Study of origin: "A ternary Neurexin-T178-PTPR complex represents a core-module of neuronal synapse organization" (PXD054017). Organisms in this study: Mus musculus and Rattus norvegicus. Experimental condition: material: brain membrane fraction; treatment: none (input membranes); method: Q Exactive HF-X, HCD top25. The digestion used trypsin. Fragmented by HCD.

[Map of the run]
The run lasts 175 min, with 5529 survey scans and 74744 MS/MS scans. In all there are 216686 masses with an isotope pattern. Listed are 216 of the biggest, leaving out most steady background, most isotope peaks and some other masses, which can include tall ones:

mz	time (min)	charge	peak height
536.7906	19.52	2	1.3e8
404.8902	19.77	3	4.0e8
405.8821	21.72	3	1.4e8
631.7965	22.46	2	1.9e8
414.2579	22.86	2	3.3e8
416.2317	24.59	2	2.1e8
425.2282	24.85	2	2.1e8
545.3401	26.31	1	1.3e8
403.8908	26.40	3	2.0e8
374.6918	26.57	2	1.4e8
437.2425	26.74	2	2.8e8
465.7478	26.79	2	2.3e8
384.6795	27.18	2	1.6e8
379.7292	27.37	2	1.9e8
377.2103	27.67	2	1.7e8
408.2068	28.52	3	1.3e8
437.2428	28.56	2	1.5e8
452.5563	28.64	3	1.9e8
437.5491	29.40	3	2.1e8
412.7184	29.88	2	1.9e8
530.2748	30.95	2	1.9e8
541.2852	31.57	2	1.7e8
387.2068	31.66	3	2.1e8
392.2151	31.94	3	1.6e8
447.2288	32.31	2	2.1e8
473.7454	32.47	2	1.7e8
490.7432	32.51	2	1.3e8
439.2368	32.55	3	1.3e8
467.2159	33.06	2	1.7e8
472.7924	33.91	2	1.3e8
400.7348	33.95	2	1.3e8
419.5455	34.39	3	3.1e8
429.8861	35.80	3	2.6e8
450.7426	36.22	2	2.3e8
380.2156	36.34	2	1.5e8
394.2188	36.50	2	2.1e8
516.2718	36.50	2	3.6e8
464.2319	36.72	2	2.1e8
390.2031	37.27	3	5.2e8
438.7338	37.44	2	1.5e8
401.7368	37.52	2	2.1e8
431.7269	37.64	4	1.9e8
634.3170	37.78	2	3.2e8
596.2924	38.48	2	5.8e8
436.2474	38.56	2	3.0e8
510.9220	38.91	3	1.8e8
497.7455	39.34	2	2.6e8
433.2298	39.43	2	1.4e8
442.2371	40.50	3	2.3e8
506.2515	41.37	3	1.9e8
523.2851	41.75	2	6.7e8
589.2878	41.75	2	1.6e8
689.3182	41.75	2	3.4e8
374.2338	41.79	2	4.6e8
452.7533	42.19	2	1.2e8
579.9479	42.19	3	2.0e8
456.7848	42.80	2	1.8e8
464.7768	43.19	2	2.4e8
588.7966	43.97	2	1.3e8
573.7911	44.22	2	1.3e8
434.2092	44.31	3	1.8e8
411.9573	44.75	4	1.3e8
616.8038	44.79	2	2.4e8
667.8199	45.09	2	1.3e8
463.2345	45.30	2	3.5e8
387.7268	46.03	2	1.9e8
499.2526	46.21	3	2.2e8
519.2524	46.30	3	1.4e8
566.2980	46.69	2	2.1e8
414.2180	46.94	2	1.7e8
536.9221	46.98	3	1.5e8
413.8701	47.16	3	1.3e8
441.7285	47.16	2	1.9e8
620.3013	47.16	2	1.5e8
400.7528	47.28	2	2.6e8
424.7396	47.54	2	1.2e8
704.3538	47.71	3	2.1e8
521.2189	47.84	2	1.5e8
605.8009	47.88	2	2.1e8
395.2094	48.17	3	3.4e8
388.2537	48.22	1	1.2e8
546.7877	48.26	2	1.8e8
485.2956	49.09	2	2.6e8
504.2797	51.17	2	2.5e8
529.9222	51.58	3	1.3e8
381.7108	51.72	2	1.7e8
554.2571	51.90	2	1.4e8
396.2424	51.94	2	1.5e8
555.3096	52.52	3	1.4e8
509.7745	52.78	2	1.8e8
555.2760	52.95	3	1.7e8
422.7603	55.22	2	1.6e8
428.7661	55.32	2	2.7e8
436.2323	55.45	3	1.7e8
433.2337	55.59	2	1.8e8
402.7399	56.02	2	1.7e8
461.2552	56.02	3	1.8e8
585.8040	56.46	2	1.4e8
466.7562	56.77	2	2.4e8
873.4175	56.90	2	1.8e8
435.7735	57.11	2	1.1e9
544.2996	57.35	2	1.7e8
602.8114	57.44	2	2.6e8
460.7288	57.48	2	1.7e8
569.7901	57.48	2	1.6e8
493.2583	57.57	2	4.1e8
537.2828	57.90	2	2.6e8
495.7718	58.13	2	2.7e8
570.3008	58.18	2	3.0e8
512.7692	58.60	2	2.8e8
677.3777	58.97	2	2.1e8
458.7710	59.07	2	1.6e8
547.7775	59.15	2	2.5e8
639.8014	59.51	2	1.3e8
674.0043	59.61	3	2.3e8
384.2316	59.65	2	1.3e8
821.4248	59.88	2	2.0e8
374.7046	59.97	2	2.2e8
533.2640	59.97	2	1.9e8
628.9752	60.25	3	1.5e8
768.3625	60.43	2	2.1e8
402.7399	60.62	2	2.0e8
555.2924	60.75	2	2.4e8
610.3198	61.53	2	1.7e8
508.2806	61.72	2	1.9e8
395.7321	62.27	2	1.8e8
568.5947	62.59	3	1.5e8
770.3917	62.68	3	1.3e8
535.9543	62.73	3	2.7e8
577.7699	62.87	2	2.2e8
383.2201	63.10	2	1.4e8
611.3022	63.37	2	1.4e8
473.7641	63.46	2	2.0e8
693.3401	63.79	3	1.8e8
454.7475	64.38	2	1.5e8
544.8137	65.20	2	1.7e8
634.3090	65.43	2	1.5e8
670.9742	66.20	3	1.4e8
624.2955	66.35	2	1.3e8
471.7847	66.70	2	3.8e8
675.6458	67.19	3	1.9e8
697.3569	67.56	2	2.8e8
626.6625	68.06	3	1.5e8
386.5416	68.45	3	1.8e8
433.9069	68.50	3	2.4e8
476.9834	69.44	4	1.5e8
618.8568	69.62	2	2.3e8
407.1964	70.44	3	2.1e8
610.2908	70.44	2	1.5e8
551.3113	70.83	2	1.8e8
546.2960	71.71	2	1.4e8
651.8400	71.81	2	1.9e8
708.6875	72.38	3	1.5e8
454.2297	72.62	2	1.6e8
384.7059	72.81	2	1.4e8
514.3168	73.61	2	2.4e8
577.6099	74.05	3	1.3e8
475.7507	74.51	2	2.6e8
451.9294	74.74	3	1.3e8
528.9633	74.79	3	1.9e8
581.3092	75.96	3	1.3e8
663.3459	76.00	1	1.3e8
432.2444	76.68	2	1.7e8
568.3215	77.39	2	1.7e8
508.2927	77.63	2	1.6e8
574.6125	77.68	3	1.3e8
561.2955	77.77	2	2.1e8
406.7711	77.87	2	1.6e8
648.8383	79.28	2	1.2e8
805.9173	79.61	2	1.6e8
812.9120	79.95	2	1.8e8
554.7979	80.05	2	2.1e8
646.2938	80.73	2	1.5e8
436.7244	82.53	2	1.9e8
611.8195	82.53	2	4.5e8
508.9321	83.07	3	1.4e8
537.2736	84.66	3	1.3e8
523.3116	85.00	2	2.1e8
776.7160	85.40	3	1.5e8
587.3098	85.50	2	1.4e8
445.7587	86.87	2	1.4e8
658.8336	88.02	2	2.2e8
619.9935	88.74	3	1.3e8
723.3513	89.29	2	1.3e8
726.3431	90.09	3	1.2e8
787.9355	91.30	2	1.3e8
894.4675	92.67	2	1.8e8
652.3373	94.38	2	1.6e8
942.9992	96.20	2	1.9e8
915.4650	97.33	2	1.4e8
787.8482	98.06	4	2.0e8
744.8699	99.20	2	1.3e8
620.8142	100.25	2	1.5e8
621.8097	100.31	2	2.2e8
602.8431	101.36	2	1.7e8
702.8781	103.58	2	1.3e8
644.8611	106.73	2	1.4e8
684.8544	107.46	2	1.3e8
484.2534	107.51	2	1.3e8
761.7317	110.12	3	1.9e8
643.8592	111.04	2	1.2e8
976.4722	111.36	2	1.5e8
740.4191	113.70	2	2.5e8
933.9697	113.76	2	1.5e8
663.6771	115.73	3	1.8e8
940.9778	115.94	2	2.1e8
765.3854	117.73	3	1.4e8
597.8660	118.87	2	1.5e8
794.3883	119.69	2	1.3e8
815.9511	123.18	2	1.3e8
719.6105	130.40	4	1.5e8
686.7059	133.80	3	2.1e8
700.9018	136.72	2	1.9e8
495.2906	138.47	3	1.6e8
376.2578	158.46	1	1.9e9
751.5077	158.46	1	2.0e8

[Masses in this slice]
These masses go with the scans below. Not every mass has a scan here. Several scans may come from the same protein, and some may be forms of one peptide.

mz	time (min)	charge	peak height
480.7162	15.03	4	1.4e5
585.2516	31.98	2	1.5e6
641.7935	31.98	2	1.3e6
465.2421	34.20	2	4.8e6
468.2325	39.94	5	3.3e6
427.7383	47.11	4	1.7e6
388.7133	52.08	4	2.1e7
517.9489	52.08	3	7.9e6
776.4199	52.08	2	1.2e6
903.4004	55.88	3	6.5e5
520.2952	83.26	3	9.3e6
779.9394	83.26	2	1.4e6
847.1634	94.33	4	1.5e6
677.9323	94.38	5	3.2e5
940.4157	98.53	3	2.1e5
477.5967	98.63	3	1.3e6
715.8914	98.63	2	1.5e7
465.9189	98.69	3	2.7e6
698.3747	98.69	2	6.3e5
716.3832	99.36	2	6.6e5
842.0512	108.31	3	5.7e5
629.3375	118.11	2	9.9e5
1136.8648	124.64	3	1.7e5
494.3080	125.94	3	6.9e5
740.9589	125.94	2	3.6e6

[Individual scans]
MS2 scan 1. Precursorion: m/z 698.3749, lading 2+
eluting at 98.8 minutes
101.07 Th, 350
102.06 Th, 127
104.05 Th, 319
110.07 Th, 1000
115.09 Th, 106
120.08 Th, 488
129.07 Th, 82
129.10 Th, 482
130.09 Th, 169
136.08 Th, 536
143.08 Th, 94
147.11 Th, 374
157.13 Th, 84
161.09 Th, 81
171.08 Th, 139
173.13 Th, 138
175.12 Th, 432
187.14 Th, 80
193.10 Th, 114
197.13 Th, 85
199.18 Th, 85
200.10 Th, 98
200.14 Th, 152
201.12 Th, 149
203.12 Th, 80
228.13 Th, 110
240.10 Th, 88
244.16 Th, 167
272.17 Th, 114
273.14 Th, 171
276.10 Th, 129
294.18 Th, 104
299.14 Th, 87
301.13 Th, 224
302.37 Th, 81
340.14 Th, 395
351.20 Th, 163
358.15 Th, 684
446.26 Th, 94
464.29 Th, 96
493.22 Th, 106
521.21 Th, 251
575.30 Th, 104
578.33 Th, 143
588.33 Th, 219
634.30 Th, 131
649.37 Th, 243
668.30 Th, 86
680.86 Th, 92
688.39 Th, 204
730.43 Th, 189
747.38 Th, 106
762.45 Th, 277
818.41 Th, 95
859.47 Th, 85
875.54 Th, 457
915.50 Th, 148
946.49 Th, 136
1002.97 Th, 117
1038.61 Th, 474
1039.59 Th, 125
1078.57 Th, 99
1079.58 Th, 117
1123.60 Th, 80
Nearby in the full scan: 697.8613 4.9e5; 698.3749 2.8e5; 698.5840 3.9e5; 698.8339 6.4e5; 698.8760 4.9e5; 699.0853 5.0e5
Peptide call: GYHYIIANLGFK 99%
From: Glutamate receptor 4 (Gria4, Q9Z2W8)
Identified fragments:
110.07 → imm(H)
120.08 → imm(F)
129.10 → y1-H2O
130.09 → y1-NH3
136.08 → imm(Y)
147.11 → y1
193.10 → a2
200.14 → internal NL-CO
228.13 → internal NL
273.14 → internal YH-CO
294.18 → y2
301.13 → internal YH
340.14 → b3-H2O
351.20 → y3
358.15 → b3
464.29 → y4
493.22 → a4
521.21 → b4
578.33 → y5
588.33 → y10(2+)
634.30 → b5
649.37 → y6
747.38 → b6
762.45 → y7
818.41 → b7
875.54 → y8
1038.61 → y9

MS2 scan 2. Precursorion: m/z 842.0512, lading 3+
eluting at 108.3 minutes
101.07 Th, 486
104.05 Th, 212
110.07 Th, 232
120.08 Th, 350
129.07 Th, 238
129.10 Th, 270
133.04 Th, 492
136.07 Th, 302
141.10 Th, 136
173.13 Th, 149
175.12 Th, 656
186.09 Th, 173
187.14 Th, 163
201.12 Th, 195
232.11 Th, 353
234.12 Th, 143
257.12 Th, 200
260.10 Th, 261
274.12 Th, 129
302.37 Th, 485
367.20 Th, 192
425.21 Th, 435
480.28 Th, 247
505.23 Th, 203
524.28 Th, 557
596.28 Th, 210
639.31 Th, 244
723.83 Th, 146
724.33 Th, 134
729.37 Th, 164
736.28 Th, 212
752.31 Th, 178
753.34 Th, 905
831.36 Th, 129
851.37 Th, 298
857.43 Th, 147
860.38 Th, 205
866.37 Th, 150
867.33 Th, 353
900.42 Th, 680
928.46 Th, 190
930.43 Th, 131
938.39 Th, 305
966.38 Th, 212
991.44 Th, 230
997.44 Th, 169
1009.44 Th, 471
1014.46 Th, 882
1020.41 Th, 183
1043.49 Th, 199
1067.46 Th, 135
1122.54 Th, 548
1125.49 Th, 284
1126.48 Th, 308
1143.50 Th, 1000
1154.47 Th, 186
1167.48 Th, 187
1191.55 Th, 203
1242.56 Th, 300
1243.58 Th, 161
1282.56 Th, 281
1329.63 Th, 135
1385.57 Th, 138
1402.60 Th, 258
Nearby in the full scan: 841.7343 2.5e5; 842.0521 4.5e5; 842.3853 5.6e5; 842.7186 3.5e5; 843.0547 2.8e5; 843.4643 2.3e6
Peptide call: AGQN(deam)GWHVSAIC(cam)VENFNDVSYR 90%
From: Glutamate receptor 4 (Gria4, Q9Z2W8)
Identified fragments:
101.07 → a2
110.07 → imm(H)
120.08 → imm(F)
129.07 → b2
133.04 → imm(C(cam))
136.07 → imm(Y)
175.12 → y1
186.09 → internal GQ
232.11 → internal C(cam)V-CO
257.12 → b3
260.10 → internal C(cam)V
274.12 → internal IC(cam)
425.21 → y3
505.23 → b10(2+)
524.28 → y4
639.31 → y5
752.31 → b7
753.34 → y6
851.37 → b8
900.42 → y7
938.39 → b9
991.44 → b10-H2O
997.44 → y8-NH3
1009.44 → b10
1014.46 → y8
1122.54 → b11
1125.49 → y9-H2O
1126.48 → y9-NH3
1143.50 → y9
1242.56 → y10
1243.58 → y10 M+1
1282.56 → b12
1385.57 → y11-NH3
1402.60 → y11

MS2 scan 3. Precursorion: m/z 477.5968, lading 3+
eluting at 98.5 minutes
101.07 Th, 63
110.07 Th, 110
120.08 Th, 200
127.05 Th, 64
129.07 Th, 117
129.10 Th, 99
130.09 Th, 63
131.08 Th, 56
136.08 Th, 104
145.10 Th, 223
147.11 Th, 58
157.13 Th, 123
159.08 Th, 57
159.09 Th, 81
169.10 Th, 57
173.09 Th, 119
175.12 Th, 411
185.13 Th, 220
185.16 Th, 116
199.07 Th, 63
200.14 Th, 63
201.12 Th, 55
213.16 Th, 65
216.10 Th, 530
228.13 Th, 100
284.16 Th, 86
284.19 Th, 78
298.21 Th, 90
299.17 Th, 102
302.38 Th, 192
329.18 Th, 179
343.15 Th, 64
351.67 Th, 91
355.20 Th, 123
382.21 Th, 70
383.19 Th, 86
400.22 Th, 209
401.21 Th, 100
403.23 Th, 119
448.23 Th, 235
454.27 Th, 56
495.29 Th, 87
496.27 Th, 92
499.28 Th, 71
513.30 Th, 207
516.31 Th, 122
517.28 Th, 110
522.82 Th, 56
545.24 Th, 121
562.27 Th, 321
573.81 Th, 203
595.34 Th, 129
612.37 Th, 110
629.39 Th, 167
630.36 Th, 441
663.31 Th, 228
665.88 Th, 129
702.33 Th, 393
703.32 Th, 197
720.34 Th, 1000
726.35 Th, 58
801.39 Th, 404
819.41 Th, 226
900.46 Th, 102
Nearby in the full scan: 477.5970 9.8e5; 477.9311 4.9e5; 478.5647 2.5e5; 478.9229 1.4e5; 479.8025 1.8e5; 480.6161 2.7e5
Peptide call: TNLALVVGTNSWR 99%
From: Sodium/calcium exchanger 1 (Slc8a1, P70414)
Identified fragments:
131.08 → internal GT-CO
157.13 → internal LA-CO
159.08 → internal GT
159.09 → imm(W)
175.12 → y1
185.13 → internal LA
185.16 → internal LV-CO
199.07 → b2-NH3
200.14 → internal NL-CO
213.16 → internal LV
216.10 → b2
228.13 → internal NL
284.19 → internal ALV
298.21 → internal LAL
299.17 → internal NLA
329.18 → b3
351.67 → y6-H2O(2+)
382.21 → b4-H2O
383.19 → b4-NH3
400.22 → b4
401.21 → y7-H2O(2+)
448.23 → y3
495.29 → b5-H2O
496.27 → b5-NH3
513.30 → b5
545.24 → y4-NH3
562.27 → y4
595.34 → b6-NH3
612.37 → b6
663.31 → y5
702.33 → y6-H2O
703.32 → y6-NH3
720.34 → y6
801.39 → y7-H2O
819.41 → y7
900.46 → y8-H2O

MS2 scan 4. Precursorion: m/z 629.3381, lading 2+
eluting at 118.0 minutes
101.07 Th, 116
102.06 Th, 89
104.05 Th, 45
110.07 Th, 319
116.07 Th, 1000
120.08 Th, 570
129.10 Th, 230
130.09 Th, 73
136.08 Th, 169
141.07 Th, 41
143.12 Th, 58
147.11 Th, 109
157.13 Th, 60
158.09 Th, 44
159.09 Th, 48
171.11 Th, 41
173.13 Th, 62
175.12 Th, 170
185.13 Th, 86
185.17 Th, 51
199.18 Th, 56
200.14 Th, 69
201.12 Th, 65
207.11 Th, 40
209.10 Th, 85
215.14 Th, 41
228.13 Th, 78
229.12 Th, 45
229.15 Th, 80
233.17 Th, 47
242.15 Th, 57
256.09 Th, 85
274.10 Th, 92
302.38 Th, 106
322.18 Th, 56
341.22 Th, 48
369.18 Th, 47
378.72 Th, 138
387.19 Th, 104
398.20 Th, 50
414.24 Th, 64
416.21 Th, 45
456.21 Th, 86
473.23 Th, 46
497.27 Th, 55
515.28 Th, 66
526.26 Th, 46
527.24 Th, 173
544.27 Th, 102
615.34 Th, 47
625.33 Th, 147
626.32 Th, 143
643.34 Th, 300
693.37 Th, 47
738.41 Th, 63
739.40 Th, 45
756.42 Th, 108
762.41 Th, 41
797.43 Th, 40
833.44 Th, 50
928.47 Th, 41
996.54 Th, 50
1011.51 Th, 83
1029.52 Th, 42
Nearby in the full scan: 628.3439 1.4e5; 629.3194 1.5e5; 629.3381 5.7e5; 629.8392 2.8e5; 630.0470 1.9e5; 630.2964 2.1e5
Peptide call: QSSGLAVIASDLP 98%
From: Glutamate receptor 4 (Gria4, Q9Z2W8)
Identified fragments:
101.07 → a1
116.07 → y1
229.15 → y2
242.15 → internal GLA
256.09 → internal ASD-H2O
274.10 → internal ASD
341.22 → internal GLAV
387.19 → internal IASD
456.21 → b5-NH3
473.23 → b5
526.26 → b6-H2O
527.24 → b6-NH3
544.27 → b6
615.34 → y6
625.33 → b7-H2O
626.32 → b7-NH3
643.34 → b7
738.41 → b8-H2O
739.40 → b8-NH3
756.42 → b8
1011.51 → b11-H2O
1029.52 → b11

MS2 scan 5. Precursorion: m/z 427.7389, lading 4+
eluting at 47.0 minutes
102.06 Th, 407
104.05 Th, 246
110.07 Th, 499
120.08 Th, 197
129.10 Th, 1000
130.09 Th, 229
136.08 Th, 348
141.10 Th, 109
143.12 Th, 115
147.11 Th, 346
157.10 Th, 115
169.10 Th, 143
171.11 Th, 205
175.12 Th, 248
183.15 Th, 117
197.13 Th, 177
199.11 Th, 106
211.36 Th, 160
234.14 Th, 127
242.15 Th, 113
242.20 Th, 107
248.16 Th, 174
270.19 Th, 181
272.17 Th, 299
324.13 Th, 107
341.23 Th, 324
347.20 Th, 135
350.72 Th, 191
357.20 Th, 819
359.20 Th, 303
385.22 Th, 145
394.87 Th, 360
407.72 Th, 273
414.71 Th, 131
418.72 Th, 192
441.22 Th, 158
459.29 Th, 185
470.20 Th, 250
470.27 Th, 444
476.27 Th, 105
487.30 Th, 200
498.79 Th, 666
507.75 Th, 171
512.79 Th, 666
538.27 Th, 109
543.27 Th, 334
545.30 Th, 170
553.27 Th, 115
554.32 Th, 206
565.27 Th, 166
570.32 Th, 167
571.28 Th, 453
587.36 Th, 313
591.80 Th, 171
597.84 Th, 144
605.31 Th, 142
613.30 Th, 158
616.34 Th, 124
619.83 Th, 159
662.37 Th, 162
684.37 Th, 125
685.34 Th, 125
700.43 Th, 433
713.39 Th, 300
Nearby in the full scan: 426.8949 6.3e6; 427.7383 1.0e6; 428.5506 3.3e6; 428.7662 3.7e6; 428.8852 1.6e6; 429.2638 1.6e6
Peptide call: RIAEMGRPILGEHTK 99%
From: Sodium/calcium exchanger 1 (Slc8a1, P70414)
Identified fragments:
102.06 → imm(E)
104.05 → imm(M)
110.07 → imm(H)
129.10 → y1-H2O
130.09 → y1-NH3
147.11 → y1
242.20 → a2
248.16 → y2
270.19 → b2
324.13 → internal GEH
341.23 → b3
385.22 → y3
407.72 → b7(2+)
470.27 → b4
512.79 → b9(2+)
545.30 → y10-H2O(2+)
553.27 → y5-H2O
554.32 → y10(2+)
571.28 → y5
597.84 → b11(2+)
619.83 → y11(2+)
662.37 → b12(2+)
684.37 → y6
Likely co-fragmented peptide: TPAWDPEKPSR [z=3] - y1 175.12, b2 199.11, y3 359.20, y4 487.30, y5 616.34, y6 713.39

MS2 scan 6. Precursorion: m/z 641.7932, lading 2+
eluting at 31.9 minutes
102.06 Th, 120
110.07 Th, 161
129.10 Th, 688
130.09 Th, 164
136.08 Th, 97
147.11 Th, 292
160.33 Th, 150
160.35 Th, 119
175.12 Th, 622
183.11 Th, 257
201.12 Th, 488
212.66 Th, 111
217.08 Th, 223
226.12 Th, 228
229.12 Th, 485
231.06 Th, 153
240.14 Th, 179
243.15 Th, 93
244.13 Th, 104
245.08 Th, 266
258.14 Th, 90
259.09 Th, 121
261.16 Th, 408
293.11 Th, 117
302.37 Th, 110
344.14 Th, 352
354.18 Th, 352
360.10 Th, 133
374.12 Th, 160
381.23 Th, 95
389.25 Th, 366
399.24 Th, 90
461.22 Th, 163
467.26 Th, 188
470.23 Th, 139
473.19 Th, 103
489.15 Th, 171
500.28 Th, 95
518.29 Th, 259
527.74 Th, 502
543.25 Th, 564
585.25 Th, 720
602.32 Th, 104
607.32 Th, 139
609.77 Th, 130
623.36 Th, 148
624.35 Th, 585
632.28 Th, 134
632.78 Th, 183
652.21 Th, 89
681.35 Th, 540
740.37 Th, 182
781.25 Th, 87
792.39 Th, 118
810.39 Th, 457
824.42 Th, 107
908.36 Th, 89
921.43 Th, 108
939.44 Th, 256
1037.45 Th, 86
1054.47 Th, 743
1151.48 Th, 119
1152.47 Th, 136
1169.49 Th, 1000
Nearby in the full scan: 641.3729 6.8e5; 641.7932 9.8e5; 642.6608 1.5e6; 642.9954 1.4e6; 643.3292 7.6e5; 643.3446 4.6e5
Peptide call: IDDEEYEKNK 99%
From: Sodium/calcium exchanger 1 (Slc8a1, P70414)
Identified fragments:
102.06 → imm(E)
129.10 → y1-H2O
130.09 → y1-NH3
136.08 → imm(Y)
147.11 → y1
201.12 → a2
217.08 → internal DE-CO
229.12 → b2
231.06 → internal DD
240.14 → internal EK-H2O
243.15 → y2-H2O
244.13 → y2-NH3
245.08 → internal DE
258.14 → internal EK
259.09 → internal EE
261.16 → y2
293.11 → internal EY
344.14 → b3
360.10 → internal DDE
374.12 → internal DEE
389.25 → y3
461.22 → y7-H2O(2+)
470.23 → y7(2+)
473.19 → b4
489.15 → internal DDEE
500.28 → y4-H2O
518.29 → y4
527.74 → y8(2+)
585.25 → y9(2+)
632.78 → p-H2O(2+)
681.35 → y5
792.39 → y6-H2O
810.39 → y6
921.43 → y7-H2O
939.44 → y7
1054.47 → y8
1151.48 → y9-H2O
1152.47 → y9-NH3
1169.49 → y9

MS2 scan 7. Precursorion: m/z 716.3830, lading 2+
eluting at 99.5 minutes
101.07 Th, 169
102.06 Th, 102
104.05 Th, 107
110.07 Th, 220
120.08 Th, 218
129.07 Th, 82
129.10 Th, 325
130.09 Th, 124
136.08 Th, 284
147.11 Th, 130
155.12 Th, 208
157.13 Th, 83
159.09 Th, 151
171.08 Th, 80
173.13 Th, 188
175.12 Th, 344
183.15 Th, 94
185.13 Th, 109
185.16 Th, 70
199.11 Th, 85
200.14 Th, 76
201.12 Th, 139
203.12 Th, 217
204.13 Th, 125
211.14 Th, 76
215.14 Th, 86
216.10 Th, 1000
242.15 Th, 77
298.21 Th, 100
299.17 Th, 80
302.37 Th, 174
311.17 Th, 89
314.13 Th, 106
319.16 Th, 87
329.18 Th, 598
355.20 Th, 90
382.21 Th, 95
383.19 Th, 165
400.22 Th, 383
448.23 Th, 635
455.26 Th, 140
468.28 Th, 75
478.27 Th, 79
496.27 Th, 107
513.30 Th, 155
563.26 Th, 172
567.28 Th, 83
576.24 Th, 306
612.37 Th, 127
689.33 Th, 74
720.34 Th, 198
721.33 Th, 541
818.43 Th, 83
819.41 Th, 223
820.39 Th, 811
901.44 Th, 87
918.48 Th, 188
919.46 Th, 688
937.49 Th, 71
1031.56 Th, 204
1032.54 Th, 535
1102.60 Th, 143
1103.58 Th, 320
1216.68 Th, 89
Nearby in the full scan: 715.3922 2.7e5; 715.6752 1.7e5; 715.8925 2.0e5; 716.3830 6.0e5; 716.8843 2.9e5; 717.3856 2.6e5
Relative to scan 3, this peptide measures about 0.98 Da heavier. The peaks in common include scan 3's b2, b3, b4, b5, b6, y1 and y3. Shifted by that mass: that scan's y4 to 563.26, y6 to 721.33, y7 to 820.39.
Peptide call: TNLALVVGTN(deam)SWR 99%
From: Sodium/calcium exchanger 1 (Slc8a1, P70414)
Identified fragments:
157.13 → internal LA-CO
159.09 → imm(W)
175.12 → y1
185.13 → internal LA
216.10 → b2
298.21 → internal LAL
299.17 → internal NLA
311.17 → b3-H2O
329.18 → b3
382.21 → b4-H2O
383.19 → b4-NH3
400.22 → b4
448.23 → y3
496.27 → b5-NH3
513.30 → b5
563.26 → y4
612.37 → b6
721.33 → y6
820.39 → y7
919.46 → y8
1032.54 → y9
1103.58 → y10

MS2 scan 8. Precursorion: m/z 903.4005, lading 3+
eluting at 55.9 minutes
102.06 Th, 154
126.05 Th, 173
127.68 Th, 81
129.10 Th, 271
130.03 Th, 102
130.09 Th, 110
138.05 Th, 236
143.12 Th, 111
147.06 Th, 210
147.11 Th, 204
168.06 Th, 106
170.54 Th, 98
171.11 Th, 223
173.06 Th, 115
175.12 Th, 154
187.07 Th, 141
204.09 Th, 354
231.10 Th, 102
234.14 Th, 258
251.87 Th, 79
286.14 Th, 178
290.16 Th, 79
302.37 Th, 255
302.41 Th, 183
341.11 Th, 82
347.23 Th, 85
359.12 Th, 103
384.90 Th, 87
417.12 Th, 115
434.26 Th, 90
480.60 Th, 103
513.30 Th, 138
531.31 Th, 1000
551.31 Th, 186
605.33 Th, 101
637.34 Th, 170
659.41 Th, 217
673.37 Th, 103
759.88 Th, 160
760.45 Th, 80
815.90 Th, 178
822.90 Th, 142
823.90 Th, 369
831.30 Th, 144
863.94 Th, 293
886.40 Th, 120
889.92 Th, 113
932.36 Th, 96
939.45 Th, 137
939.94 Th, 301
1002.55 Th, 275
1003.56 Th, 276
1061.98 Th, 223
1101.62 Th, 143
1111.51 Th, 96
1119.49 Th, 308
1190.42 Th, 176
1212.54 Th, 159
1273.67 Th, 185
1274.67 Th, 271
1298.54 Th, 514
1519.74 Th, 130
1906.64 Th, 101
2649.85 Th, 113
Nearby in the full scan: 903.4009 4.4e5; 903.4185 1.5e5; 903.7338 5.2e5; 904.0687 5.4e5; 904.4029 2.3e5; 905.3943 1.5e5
Peptide call: IGDGEDDETEEC(pam)AGDVNQTKPSLSK 70%
From: C-Jun-amino-terminal kinase-interacting protein 3 (Mapk8ip3, Q9ESN9), if the peptide is right
Identified fragments:
102.06 → imm(E)
129.10 → y1-H2O
130.09 → y1-NH3
143.12 → a2
147.11 → y1
171.11 → b2
234.14 → y2
286.14 → b3
347.23 → y3
359.12 → internal GDGE
417.12 → internal DGED
434.26 → y4
513.30 → y5-H2O
531.31 → y5
551.31 → y10(2+)
637.34 → y12(2+)
659.41 → y6
759.88 → y14(2+)
760.45 → y7
815.90 → y15-NH3(2+)
831.30 → b8
939.45 → y17(2+)
939.94 → y17(2+) M+1
1002.55 → y9
1003.56 → y9 M+1
1101.62 → y10
1190.42 → b11
1273.67 → y12
1274.67 → y12 M+1

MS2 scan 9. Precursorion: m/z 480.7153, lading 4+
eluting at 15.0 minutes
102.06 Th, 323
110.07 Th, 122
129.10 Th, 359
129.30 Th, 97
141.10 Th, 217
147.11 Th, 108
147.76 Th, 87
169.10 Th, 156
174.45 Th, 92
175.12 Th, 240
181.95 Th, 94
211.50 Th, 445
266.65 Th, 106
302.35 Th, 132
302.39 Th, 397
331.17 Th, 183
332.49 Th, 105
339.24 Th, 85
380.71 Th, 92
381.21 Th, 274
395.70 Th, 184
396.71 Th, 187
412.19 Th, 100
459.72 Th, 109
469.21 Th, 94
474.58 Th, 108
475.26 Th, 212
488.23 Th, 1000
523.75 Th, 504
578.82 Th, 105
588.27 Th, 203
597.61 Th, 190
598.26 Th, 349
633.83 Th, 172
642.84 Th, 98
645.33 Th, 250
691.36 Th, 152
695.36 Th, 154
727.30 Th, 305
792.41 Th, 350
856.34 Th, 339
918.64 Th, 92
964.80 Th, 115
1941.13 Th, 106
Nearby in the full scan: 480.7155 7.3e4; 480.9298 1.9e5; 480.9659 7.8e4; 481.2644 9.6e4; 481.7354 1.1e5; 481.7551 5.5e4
Peptide call: EGSRGEEEAGQEEGGSRR 99%
From: E3 ubiquitin-protein ligase HUWE1 (Huwe1, Q7TMY8)
Identified fragments:
102.06 → a1
175.12 → y1
266.65 → y5(2+)
331.17 → y6(2+)
395.70 → y7(2+)
412.19 → b4-H2O
459.72 → y8(2+)
469.21 → b5-H2O
488.23 → y9(2+)
523.75 → y10(2+)
588.27 → y11(2+)
597.61 → y17(3+)
598.26 → b6-H2O
727.30 → b7-H2O
856.34 → b8-H2O

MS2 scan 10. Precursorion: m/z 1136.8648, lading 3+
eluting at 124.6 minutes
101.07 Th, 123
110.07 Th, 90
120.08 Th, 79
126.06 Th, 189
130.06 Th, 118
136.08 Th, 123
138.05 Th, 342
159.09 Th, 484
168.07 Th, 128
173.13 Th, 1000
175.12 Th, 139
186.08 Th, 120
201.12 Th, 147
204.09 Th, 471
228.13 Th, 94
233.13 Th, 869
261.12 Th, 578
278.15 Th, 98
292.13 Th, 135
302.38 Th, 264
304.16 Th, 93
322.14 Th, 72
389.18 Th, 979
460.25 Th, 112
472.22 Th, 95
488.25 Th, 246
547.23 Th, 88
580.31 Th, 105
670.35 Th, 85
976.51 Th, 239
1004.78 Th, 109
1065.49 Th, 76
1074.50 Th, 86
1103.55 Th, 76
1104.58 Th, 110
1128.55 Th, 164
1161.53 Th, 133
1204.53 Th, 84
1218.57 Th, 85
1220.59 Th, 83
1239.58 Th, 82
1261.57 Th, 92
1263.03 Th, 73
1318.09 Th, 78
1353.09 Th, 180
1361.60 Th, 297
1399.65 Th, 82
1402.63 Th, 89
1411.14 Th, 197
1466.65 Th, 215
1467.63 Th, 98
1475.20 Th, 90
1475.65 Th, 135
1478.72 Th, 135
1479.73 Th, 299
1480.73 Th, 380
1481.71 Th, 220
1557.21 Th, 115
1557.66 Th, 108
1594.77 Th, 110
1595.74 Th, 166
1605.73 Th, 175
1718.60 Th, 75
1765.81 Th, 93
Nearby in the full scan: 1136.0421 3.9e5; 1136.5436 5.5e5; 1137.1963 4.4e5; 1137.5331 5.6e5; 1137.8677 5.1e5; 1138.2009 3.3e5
Peptide call: no reliable match

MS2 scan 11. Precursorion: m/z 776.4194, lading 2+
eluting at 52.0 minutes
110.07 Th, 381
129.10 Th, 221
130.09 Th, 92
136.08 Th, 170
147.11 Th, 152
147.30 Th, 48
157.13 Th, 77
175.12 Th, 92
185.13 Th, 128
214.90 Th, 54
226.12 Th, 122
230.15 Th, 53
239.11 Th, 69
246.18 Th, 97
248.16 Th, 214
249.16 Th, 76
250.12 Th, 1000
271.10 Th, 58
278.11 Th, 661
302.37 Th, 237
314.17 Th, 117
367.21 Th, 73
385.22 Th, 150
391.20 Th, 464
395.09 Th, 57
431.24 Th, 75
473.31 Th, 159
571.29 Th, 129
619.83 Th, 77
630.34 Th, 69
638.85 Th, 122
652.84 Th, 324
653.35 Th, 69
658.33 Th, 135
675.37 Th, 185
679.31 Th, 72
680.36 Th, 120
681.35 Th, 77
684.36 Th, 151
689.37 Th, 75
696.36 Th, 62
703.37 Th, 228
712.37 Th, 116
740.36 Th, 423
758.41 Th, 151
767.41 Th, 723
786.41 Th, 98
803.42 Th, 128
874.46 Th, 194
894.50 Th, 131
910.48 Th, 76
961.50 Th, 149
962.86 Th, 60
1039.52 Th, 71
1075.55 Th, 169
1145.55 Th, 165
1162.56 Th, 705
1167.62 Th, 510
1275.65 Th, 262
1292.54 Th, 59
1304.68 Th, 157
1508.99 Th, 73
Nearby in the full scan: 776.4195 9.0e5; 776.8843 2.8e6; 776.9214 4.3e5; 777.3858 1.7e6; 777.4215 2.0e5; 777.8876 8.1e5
Compared with scan 5, the neutral mass is about 156.10 Da lighter. Shared peaks include that scan's y1, y2, y3, y5, y6 and y11(2+). Moved by the same mass: that scan's b3 to 185.13 (b2 here), b4 to 314.17 (b3 here).
Peptide call: IAEMGRPILGEHTK 99%
From: Sodium/calcium exchanger 1 (Slc8a1, P70414)
Identified fragments:
110.07 → imm(H)
129.10 → y1-H2O
130.09 → y1-NH3
147.11 → y1
157.13 → a2
185.13 → b2
230.15 → y2-H2O
248.16 → y2
249.16 → y2 M+1
314.17 → b3
367.21 → y3-H2O
385.22 → y3
571.29 → y5
619.83 → y11(2+)
630.34 → a6
652.84 → b12(2+)
653.35 → b12(2+) M+1
658.33 → b6
684.36 → y6
703.37 → b13(2+)
767.41 → p-H2O(2+)
894.50 → y8
1167.62 → b11
1304.68 → b12

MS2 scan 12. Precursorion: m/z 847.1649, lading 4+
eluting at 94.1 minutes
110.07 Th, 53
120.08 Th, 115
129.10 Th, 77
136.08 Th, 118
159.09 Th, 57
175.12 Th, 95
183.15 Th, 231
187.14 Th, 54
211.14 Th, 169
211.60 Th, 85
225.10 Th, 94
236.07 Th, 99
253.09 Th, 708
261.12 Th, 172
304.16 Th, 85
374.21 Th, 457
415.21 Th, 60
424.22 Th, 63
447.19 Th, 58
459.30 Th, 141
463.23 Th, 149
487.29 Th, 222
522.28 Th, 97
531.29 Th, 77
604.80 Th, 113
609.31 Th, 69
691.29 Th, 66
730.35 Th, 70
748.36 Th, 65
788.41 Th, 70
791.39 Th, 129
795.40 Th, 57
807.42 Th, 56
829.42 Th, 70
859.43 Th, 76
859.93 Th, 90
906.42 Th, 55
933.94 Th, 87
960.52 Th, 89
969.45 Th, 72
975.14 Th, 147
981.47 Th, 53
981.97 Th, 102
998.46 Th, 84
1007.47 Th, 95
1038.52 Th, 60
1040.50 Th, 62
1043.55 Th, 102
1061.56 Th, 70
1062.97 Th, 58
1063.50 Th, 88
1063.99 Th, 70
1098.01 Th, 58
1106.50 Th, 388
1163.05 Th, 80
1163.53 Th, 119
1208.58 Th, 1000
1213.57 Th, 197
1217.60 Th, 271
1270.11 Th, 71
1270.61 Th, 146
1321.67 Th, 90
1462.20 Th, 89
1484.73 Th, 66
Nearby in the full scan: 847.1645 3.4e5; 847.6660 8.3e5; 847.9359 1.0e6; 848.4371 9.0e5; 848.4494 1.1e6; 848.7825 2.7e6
Peptide call: DHPIPSTVITISEEYDDKQPLTSKEEEER 99%
From: Sodium/calcium exchanger 1 (Slc8a1, P70414)
Identified fragments:
110.07 → imm(H)
136.08 → imm(Y)
175.12 → y1
183.15 → internal PI-CO
211.14 → internal PI
225.10 → a2
253.09 → b2
304.16 → y2
415.21 → b8-H2O(2+)
424.22 → b8(2+)
463.23 → b4
522.28 → b10-H2O(2+)
531.29 → b10(2+)
609.31 → y10(2+)
691.29 → y5
730.35 → b7-H2O
748.36 → b7
829.42 → b8-H2O
906.42 → y7
933.94 → y15(2+)
960.52 → b9
975.14 → y25(3+)
998.46 → y16(2+)
1007.47 → y8
1043.55 → b10-H2O
1061.56 → b10
1062.97 → y17(2+)
1098.01 → y18-NH3(2+)
1106.50 → y18(2+)
1163.05 → y19(2+)
1163.53 → y19(2+) M+1
1213.57 → y20(2+)
1217.60 → y10
1270.11 → y21(2+)
1270.61 → y21(2+) M+1
1462.20 → y25(2+)

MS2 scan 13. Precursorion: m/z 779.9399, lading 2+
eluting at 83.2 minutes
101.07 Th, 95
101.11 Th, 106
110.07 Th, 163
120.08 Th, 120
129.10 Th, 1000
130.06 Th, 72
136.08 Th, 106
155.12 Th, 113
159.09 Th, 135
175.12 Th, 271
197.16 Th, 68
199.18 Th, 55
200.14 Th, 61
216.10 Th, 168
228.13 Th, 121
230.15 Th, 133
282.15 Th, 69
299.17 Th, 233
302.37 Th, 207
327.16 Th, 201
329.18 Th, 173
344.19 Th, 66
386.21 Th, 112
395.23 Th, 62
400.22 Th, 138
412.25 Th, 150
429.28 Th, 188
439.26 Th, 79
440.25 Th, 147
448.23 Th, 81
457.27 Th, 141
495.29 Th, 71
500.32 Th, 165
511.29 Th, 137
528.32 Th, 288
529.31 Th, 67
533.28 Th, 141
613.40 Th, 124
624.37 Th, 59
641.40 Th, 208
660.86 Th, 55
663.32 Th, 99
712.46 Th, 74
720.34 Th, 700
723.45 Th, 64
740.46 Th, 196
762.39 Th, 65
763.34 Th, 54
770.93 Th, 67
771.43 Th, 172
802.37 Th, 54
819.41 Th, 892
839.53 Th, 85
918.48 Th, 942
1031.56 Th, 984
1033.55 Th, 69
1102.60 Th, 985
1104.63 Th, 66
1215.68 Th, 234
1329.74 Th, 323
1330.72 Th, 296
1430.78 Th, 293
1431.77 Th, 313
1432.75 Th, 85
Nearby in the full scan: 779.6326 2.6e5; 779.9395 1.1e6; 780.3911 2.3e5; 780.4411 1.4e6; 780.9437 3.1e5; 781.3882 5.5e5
Against scan 3, this peptide measures about 128.10 Da heavier. Shared peaks include that scan's y1, y3, y5, y6 and y7. Moved by the same mass: scan 3's b2 to 344.19 (b3 here), b3 to 457.27 (b4 here), b4 to 528.32 (b5 here), b5 to 641.40 (b6 here), b6 to 740.46 (b7 here).
Peptide call: KTNLALVVGTNSWR 99%
From: Sodium/calcium exchanger 1 (Slc8a1, P70414)
Identified fragments:
101.11 → a1
159.09 → imm(W)
175.12 → y1
200.14 → internal NL-CO
216.10 → internal TN
228.13 → internal NL
230.15 → b2
299.17 → internal NLA
327.16 → b3-NH3
329.18 → internal TNL
344.19 → b3
400.22 → internal TNLA
412.25 → internal NLAL
429.28 → a4
439.26 → b4-H2O
440.25 → b4-NH3
448.23 → y3
457.27 → b4
500.32 → a5
511.29 → b5-NH3
528.32 → b5
613.40 → a6
624.37 → b6-NH3
641.40 → b6
663.32 → y5
712.46 → a7
720.34 → y6
723.45 → b7-NH3
740.46 → b7
770.93 → p-H2O(2+)
771.43 → p-NH3(2+)
802.37 → y7-NH3
819.41 → y7
839.53 → b8
918.48 → y8
1031.56 → y9
1102.60 → y10
1215.68 → y11
1329.74 → y12
1330.72 → y12 M+1
1430.78 → y13
1431.77 → y13 M+1
1432.75 → y13 M+2

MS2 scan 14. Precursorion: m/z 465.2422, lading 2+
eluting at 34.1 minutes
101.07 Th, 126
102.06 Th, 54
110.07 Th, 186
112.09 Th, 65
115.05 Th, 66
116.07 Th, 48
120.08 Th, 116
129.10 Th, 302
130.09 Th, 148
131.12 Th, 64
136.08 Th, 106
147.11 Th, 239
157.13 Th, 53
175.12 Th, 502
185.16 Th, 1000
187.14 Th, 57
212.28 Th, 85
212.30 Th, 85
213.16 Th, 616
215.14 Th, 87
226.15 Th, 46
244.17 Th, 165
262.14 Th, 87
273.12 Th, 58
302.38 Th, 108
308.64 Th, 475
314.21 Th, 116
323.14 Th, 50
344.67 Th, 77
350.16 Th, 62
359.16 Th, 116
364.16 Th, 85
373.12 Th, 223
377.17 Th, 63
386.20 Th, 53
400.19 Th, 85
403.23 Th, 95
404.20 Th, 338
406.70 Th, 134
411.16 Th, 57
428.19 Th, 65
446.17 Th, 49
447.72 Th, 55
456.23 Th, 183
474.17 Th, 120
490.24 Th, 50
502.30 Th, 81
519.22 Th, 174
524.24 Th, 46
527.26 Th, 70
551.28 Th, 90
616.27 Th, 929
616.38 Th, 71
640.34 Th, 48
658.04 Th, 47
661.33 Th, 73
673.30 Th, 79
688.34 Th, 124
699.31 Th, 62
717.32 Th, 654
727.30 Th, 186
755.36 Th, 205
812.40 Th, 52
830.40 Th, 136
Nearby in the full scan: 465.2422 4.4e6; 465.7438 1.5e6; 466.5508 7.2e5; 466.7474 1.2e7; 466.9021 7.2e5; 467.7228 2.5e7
Peptide call: VLTPDC(cam)PK 99%
From: Glutamate receptor 4 (Gria4, Q9Z2W8)
Identified fragments:
129.10 → y1-H2O
130.09 → y1-NH3
147.11 → y1
185.16 → a2
187.14 → internal LT-CO
213.16 → b2
215.14 → internal LT
226.15 → y2-H2O
244.17 → y2
308.64 → y5(2+)
314.21 → b3
350.16 → y6-H2O(2+)
359.16 → y6(2+)
373.12 → internal PDC(cam)
404.20 → y3
406.70 → y7-H2O(2+)
456.23 → p-H2O(2+)
474.17 → internal TPDC(cam)
519.22 → y4
616.27 → y5
699.31 → y6-H2O
717.32 → y6
812.40 → y7-H2O
830.40 → y7

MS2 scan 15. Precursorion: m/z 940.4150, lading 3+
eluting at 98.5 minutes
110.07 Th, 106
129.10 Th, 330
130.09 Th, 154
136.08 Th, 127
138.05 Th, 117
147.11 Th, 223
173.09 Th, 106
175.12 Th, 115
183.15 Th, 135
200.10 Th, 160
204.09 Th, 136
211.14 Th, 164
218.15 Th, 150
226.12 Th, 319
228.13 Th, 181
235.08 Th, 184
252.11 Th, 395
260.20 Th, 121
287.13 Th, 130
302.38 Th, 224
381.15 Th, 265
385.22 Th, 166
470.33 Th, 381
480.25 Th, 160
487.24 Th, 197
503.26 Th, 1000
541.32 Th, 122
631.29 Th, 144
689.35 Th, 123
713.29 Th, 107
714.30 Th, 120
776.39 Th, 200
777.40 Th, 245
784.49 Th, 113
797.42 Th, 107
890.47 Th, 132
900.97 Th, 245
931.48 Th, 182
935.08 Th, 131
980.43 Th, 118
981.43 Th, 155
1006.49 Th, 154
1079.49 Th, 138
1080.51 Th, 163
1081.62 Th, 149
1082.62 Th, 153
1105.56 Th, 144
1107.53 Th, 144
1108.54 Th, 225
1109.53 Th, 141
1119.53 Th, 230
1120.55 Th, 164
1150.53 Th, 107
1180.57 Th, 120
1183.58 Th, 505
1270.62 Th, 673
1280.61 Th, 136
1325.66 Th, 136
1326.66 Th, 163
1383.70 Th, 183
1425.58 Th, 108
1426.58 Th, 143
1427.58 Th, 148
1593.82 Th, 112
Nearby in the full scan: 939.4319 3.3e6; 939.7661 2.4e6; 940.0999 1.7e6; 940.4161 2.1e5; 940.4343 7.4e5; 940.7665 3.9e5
Peptide call: NHEMFEGNDKYEGYC(cam)VDLASEIAK 90%
From: Glutamate receptor 4 (Gria4, Q9Z2W8)
Identified fragments:
110.07 → imm(H)
129.10 → y1-H2O
130.09 → y1-NH3
136.08 → imm(Y)
147.11 → y1
218.15 → y2
235.08 → b2-NH3
252.11 → b2
381.15 → b3
1105.56 → y10
1325.66 → y12
1326.66 → y12 M+1
Likely co-fragmented peptide: QASPLISPLLNDQAC(cam)PR [z=2] - y1 175.12, b2 200.10, b3 287.13, y5 631.29, y10 1183.58, y11 1270.62, y12 1383.70

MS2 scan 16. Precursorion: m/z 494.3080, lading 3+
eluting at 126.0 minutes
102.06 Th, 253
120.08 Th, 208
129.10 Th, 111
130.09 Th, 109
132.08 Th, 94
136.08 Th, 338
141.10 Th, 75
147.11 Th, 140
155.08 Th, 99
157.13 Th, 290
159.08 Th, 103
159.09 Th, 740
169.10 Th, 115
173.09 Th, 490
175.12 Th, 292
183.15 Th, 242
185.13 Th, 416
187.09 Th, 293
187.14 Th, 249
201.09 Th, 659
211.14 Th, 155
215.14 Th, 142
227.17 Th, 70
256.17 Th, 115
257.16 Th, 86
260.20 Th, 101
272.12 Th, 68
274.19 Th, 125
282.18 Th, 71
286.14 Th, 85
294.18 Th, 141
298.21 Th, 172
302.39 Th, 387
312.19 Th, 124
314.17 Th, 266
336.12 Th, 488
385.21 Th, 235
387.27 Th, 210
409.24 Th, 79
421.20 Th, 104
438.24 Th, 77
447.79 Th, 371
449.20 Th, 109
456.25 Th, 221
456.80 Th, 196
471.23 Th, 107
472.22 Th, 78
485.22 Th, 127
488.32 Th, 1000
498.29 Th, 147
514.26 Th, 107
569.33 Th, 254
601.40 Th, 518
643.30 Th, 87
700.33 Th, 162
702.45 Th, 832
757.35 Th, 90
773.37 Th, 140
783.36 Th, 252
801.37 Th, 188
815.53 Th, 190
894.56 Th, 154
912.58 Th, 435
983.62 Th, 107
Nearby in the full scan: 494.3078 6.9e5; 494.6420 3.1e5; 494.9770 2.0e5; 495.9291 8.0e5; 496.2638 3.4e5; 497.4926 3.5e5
Peptide call: AEIAIAPLTITLVR 99%
From: Glutamate receptor 4 (Gria4, Q9Z2W8)
Identified fragments:
102.06 → imm(E)
141.10 → internal AP-CO
157.13 → internal IA-CO
169.10 → internal AP
173.09 → a2
175.12 → y1
183.15 → internal PL-CO
185.13 → internal IA
187.14 → internal LT-CO
201.09 → b2
211.14 → internal PL
215.14 → internal LT
256.17 → internal AIA
257.16 → y2-NH3
274.19 → y2
282.18 → internal IAP
294.18 → internal PLT-H2O
298.21 → internal IAI
312.19 → internal PLT
314.17 → b3
385.21 → b4
387.27 → y3
447.79 → y8-H2O(2+)
456.80 → y8(2+)
488.32 → y4
498.29 → b5
569.33 → b6
601.40 → y5
702.45 → y6
815.53 → y7
894.56 → y8-H2O
912.58 → y8
983.62 → y9

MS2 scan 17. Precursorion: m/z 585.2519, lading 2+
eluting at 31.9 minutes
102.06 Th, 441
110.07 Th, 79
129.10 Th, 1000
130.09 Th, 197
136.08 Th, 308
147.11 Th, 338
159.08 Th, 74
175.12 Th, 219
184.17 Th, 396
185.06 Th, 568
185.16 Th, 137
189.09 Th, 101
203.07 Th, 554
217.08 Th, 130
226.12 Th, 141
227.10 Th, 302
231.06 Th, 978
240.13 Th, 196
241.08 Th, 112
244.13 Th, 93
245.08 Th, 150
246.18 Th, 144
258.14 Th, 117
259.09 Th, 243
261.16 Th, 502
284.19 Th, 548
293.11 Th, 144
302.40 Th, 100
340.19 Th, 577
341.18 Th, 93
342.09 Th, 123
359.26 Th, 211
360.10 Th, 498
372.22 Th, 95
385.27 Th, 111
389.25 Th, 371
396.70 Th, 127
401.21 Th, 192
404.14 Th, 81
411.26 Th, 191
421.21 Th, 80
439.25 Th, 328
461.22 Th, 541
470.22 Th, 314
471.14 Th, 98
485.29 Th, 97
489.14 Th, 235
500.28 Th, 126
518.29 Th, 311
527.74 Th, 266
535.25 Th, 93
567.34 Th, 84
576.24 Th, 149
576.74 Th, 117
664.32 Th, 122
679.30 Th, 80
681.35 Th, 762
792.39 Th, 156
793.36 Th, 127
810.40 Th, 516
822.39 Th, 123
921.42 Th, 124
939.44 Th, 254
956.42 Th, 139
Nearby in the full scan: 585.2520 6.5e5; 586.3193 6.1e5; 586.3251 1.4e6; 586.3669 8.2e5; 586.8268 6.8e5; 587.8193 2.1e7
Relative to scan 6, this peptide measures about 113.08 Da lighter. The two peak together, so the shorter may have broken off the longer in the ion source. Recurring here: scan 6's y2, y3, y4, y5, y6, y7, y7(2+) and y8(2+). Shifted by that mass: scan 6's b3 to 231.06 (b2 here), b4 to 360.10 (b3 here).
Peptide call: DDEEYEKNK 99%
From: Sodium/calcium exchanger 1 (Slc8a1, P70414)
Identified fragments:
102.06 → imm(E)
129.10 → y1-H2O
130.09 → y1-NH3
136.08 → imm(Y)
147.11 → y1
203.07 → a2
217.08 → internal DE-CO
231.06 → b2
240.13 → internal EK-H2O
241.08 → internal EE-H2O
244.13 → y2-NH3
245.08 → internal DE
258.14 → internal EK
259.09 → internal EE
261.16 → y2
293.11 → internal EY
341.18 → y5(2+)
342.09 → b3-H2O
360.10 → b3
372.22 → y3-NH3
389.25 → y3
396.70 → y6-H2O(2+)
421.21 → internal YEK
461.22 → y7-H2O(2+)
470.22 → y7(2+)
471.14 → b4-H2O
489.14 → b4
500.28 → y4-H2O
518.29 → y4
527.74 → y8(2+)
535.25 → internal YEKN
576.24 → p-H2O(2+)
576.74 → p-NH3(2+)
681.35 → y5
792.39 → y6-H2O
810.40 → y6
921.42 → y7-H2O
939.44 → y7

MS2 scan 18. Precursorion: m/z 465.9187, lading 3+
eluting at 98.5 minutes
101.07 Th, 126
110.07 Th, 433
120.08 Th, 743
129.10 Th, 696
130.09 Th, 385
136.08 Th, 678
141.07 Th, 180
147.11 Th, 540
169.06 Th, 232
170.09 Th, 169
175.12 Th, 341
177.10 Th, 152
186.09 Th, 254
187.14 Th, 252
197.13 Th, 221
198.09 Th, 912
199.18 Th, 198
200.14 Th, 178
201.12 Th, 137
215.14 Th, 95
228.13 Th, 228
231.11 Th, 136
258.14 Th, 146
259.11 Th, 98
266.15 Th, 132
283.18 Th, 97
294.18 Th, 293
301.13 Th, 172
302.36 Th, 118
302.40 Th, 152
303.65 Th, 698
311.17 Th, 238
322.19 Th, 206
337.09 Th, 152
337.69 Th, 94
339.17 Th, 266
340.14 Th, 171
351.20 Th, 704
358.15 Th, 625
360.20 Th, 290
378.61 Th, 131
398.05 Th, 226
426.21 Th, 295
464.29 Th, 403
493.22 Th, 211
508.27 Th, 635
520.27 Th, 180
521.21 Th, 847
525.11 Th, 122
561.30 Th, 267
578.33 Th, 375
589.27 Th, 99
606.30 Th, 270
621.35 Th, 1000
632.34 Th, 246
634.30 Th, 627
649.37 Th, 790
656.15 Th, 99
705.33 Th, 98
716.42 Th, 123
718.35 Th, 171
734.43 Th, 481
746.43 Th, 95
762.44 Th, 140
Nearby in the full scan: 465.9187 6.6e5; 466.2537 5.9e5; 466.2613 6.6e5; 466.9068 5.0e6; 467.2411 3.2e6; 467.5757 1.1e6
The same neutral mass as scan 1, in a different charge state and at about the same time. Shared peaks include scan 1's b5, y1, y2, y3, y4, y5, y6 and y7.
Peptide call: GYHYIIANLGFK 99%
From: Glutamate receptor 4 (Gria4, Q9Z2W8)
Identified fragments:
110.07 → imm(H)
120.08 → imm(F)
129.10 → y1-H2O
130.09 → y1-NH3
136.08 → imm(Y)
147.11 → y1
186.09 → internal AN
200.14 → internal NL-CO
228.13 → internal NL
294.18 → y2
301.13 → internal YH
340.14 → b3-H2O
351.20 → y3
358.15 → b3
464.29 → y4
493.22 → a4
521.21 → b4
561.30 → y5-NH3
578.33 → y5
606.30 → a5
632.34 → y6-NH3
634.30 → b5
649.37 → y6
762.44 → y7

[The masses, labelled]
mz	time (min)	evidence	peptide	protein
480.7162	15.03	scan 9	EGSRGEEEAGQEEGGSRR	Huwe1
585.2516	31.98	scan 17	DDEEYEKNK	Slc8a1
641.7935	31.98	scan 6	IDDEEYEKNK	Slc8a1
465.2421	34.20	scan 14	VLTPDC(cam)PK	Gria4
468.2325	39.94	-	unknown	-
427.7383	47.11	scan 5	RIAEMGRPILGEHTK	Slc8a1
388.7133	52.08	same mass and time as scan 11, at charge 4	IAEMGRPILGEHTK	Slc8a1
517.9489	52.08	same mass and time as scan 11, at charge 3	IAEMGRPILGEHTK	Slc8a1
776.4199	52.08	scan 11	IAEMGRPILGEHTK	Slc8a1
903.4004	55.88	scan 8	IGDGEDDETEEC(pam)AGDVNQTKPSLSK (uncertain)	Mapk8ip3, if the peptide is right
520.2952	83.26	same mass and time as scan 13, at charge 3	KTNLALVVGTNSWR	Slc8a1
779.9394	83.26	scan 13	KTNLALVVGTNSWR	Slc8a1
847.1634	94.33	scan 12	DHPIPSTVITISEEYDDKQPLTSKEEEER	Slc8a1
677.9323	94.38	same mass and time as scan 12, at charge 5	DHPIPSTVITISEEYDDKQPLTSKEEEER	Slc8a1
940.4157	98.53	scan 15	NHEMFEGNDKYEGYC(cam)VDLASEIAK	Gria4
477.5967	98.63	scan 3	TNLALVVGTNSWR	Slc8a1
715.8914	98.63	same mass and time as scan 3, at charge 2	TNLALVVGTNSWR	Slc8a1
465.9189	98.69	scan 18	GYHYIIANLGFK	Gria4
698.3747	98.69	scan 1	GYHYIIANLGFK	Gria4
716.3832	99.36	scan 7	TNLALVVGTN(deam)SWR	Slc8a1
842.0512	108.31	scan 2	AGQN(deam)GWHVSAIC(cam)VENFNDVSYR	Gria4
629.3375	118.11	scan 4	QSSGLAVIASDLP	Gria4
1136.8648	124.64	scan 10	unknown	-
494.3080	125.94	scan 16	AEIAIAPLTITLVR	Gria4
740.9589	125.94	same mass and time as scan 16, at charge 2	AEIAIAPLTITLVR	Gria4

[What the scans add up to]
- Scans 1, 2, 4, 14, 15, 16 and 18: 6 peptides of Glutamate receptor 4 (Gria4, Q9Z2W8). These scans cover residues 174-195, 234-245, 433-456, 494-507, 873-880 and 890-902 of its 902 residues.
- Scans 3, 5, 6, 7, 11, 12, 13 and 17: 7 peptides of Sodium/calcium exchanger 1 (Slc8a1, P70414). These scans cover residues 608-617, 665-708 and 729-742 of its 970 residues.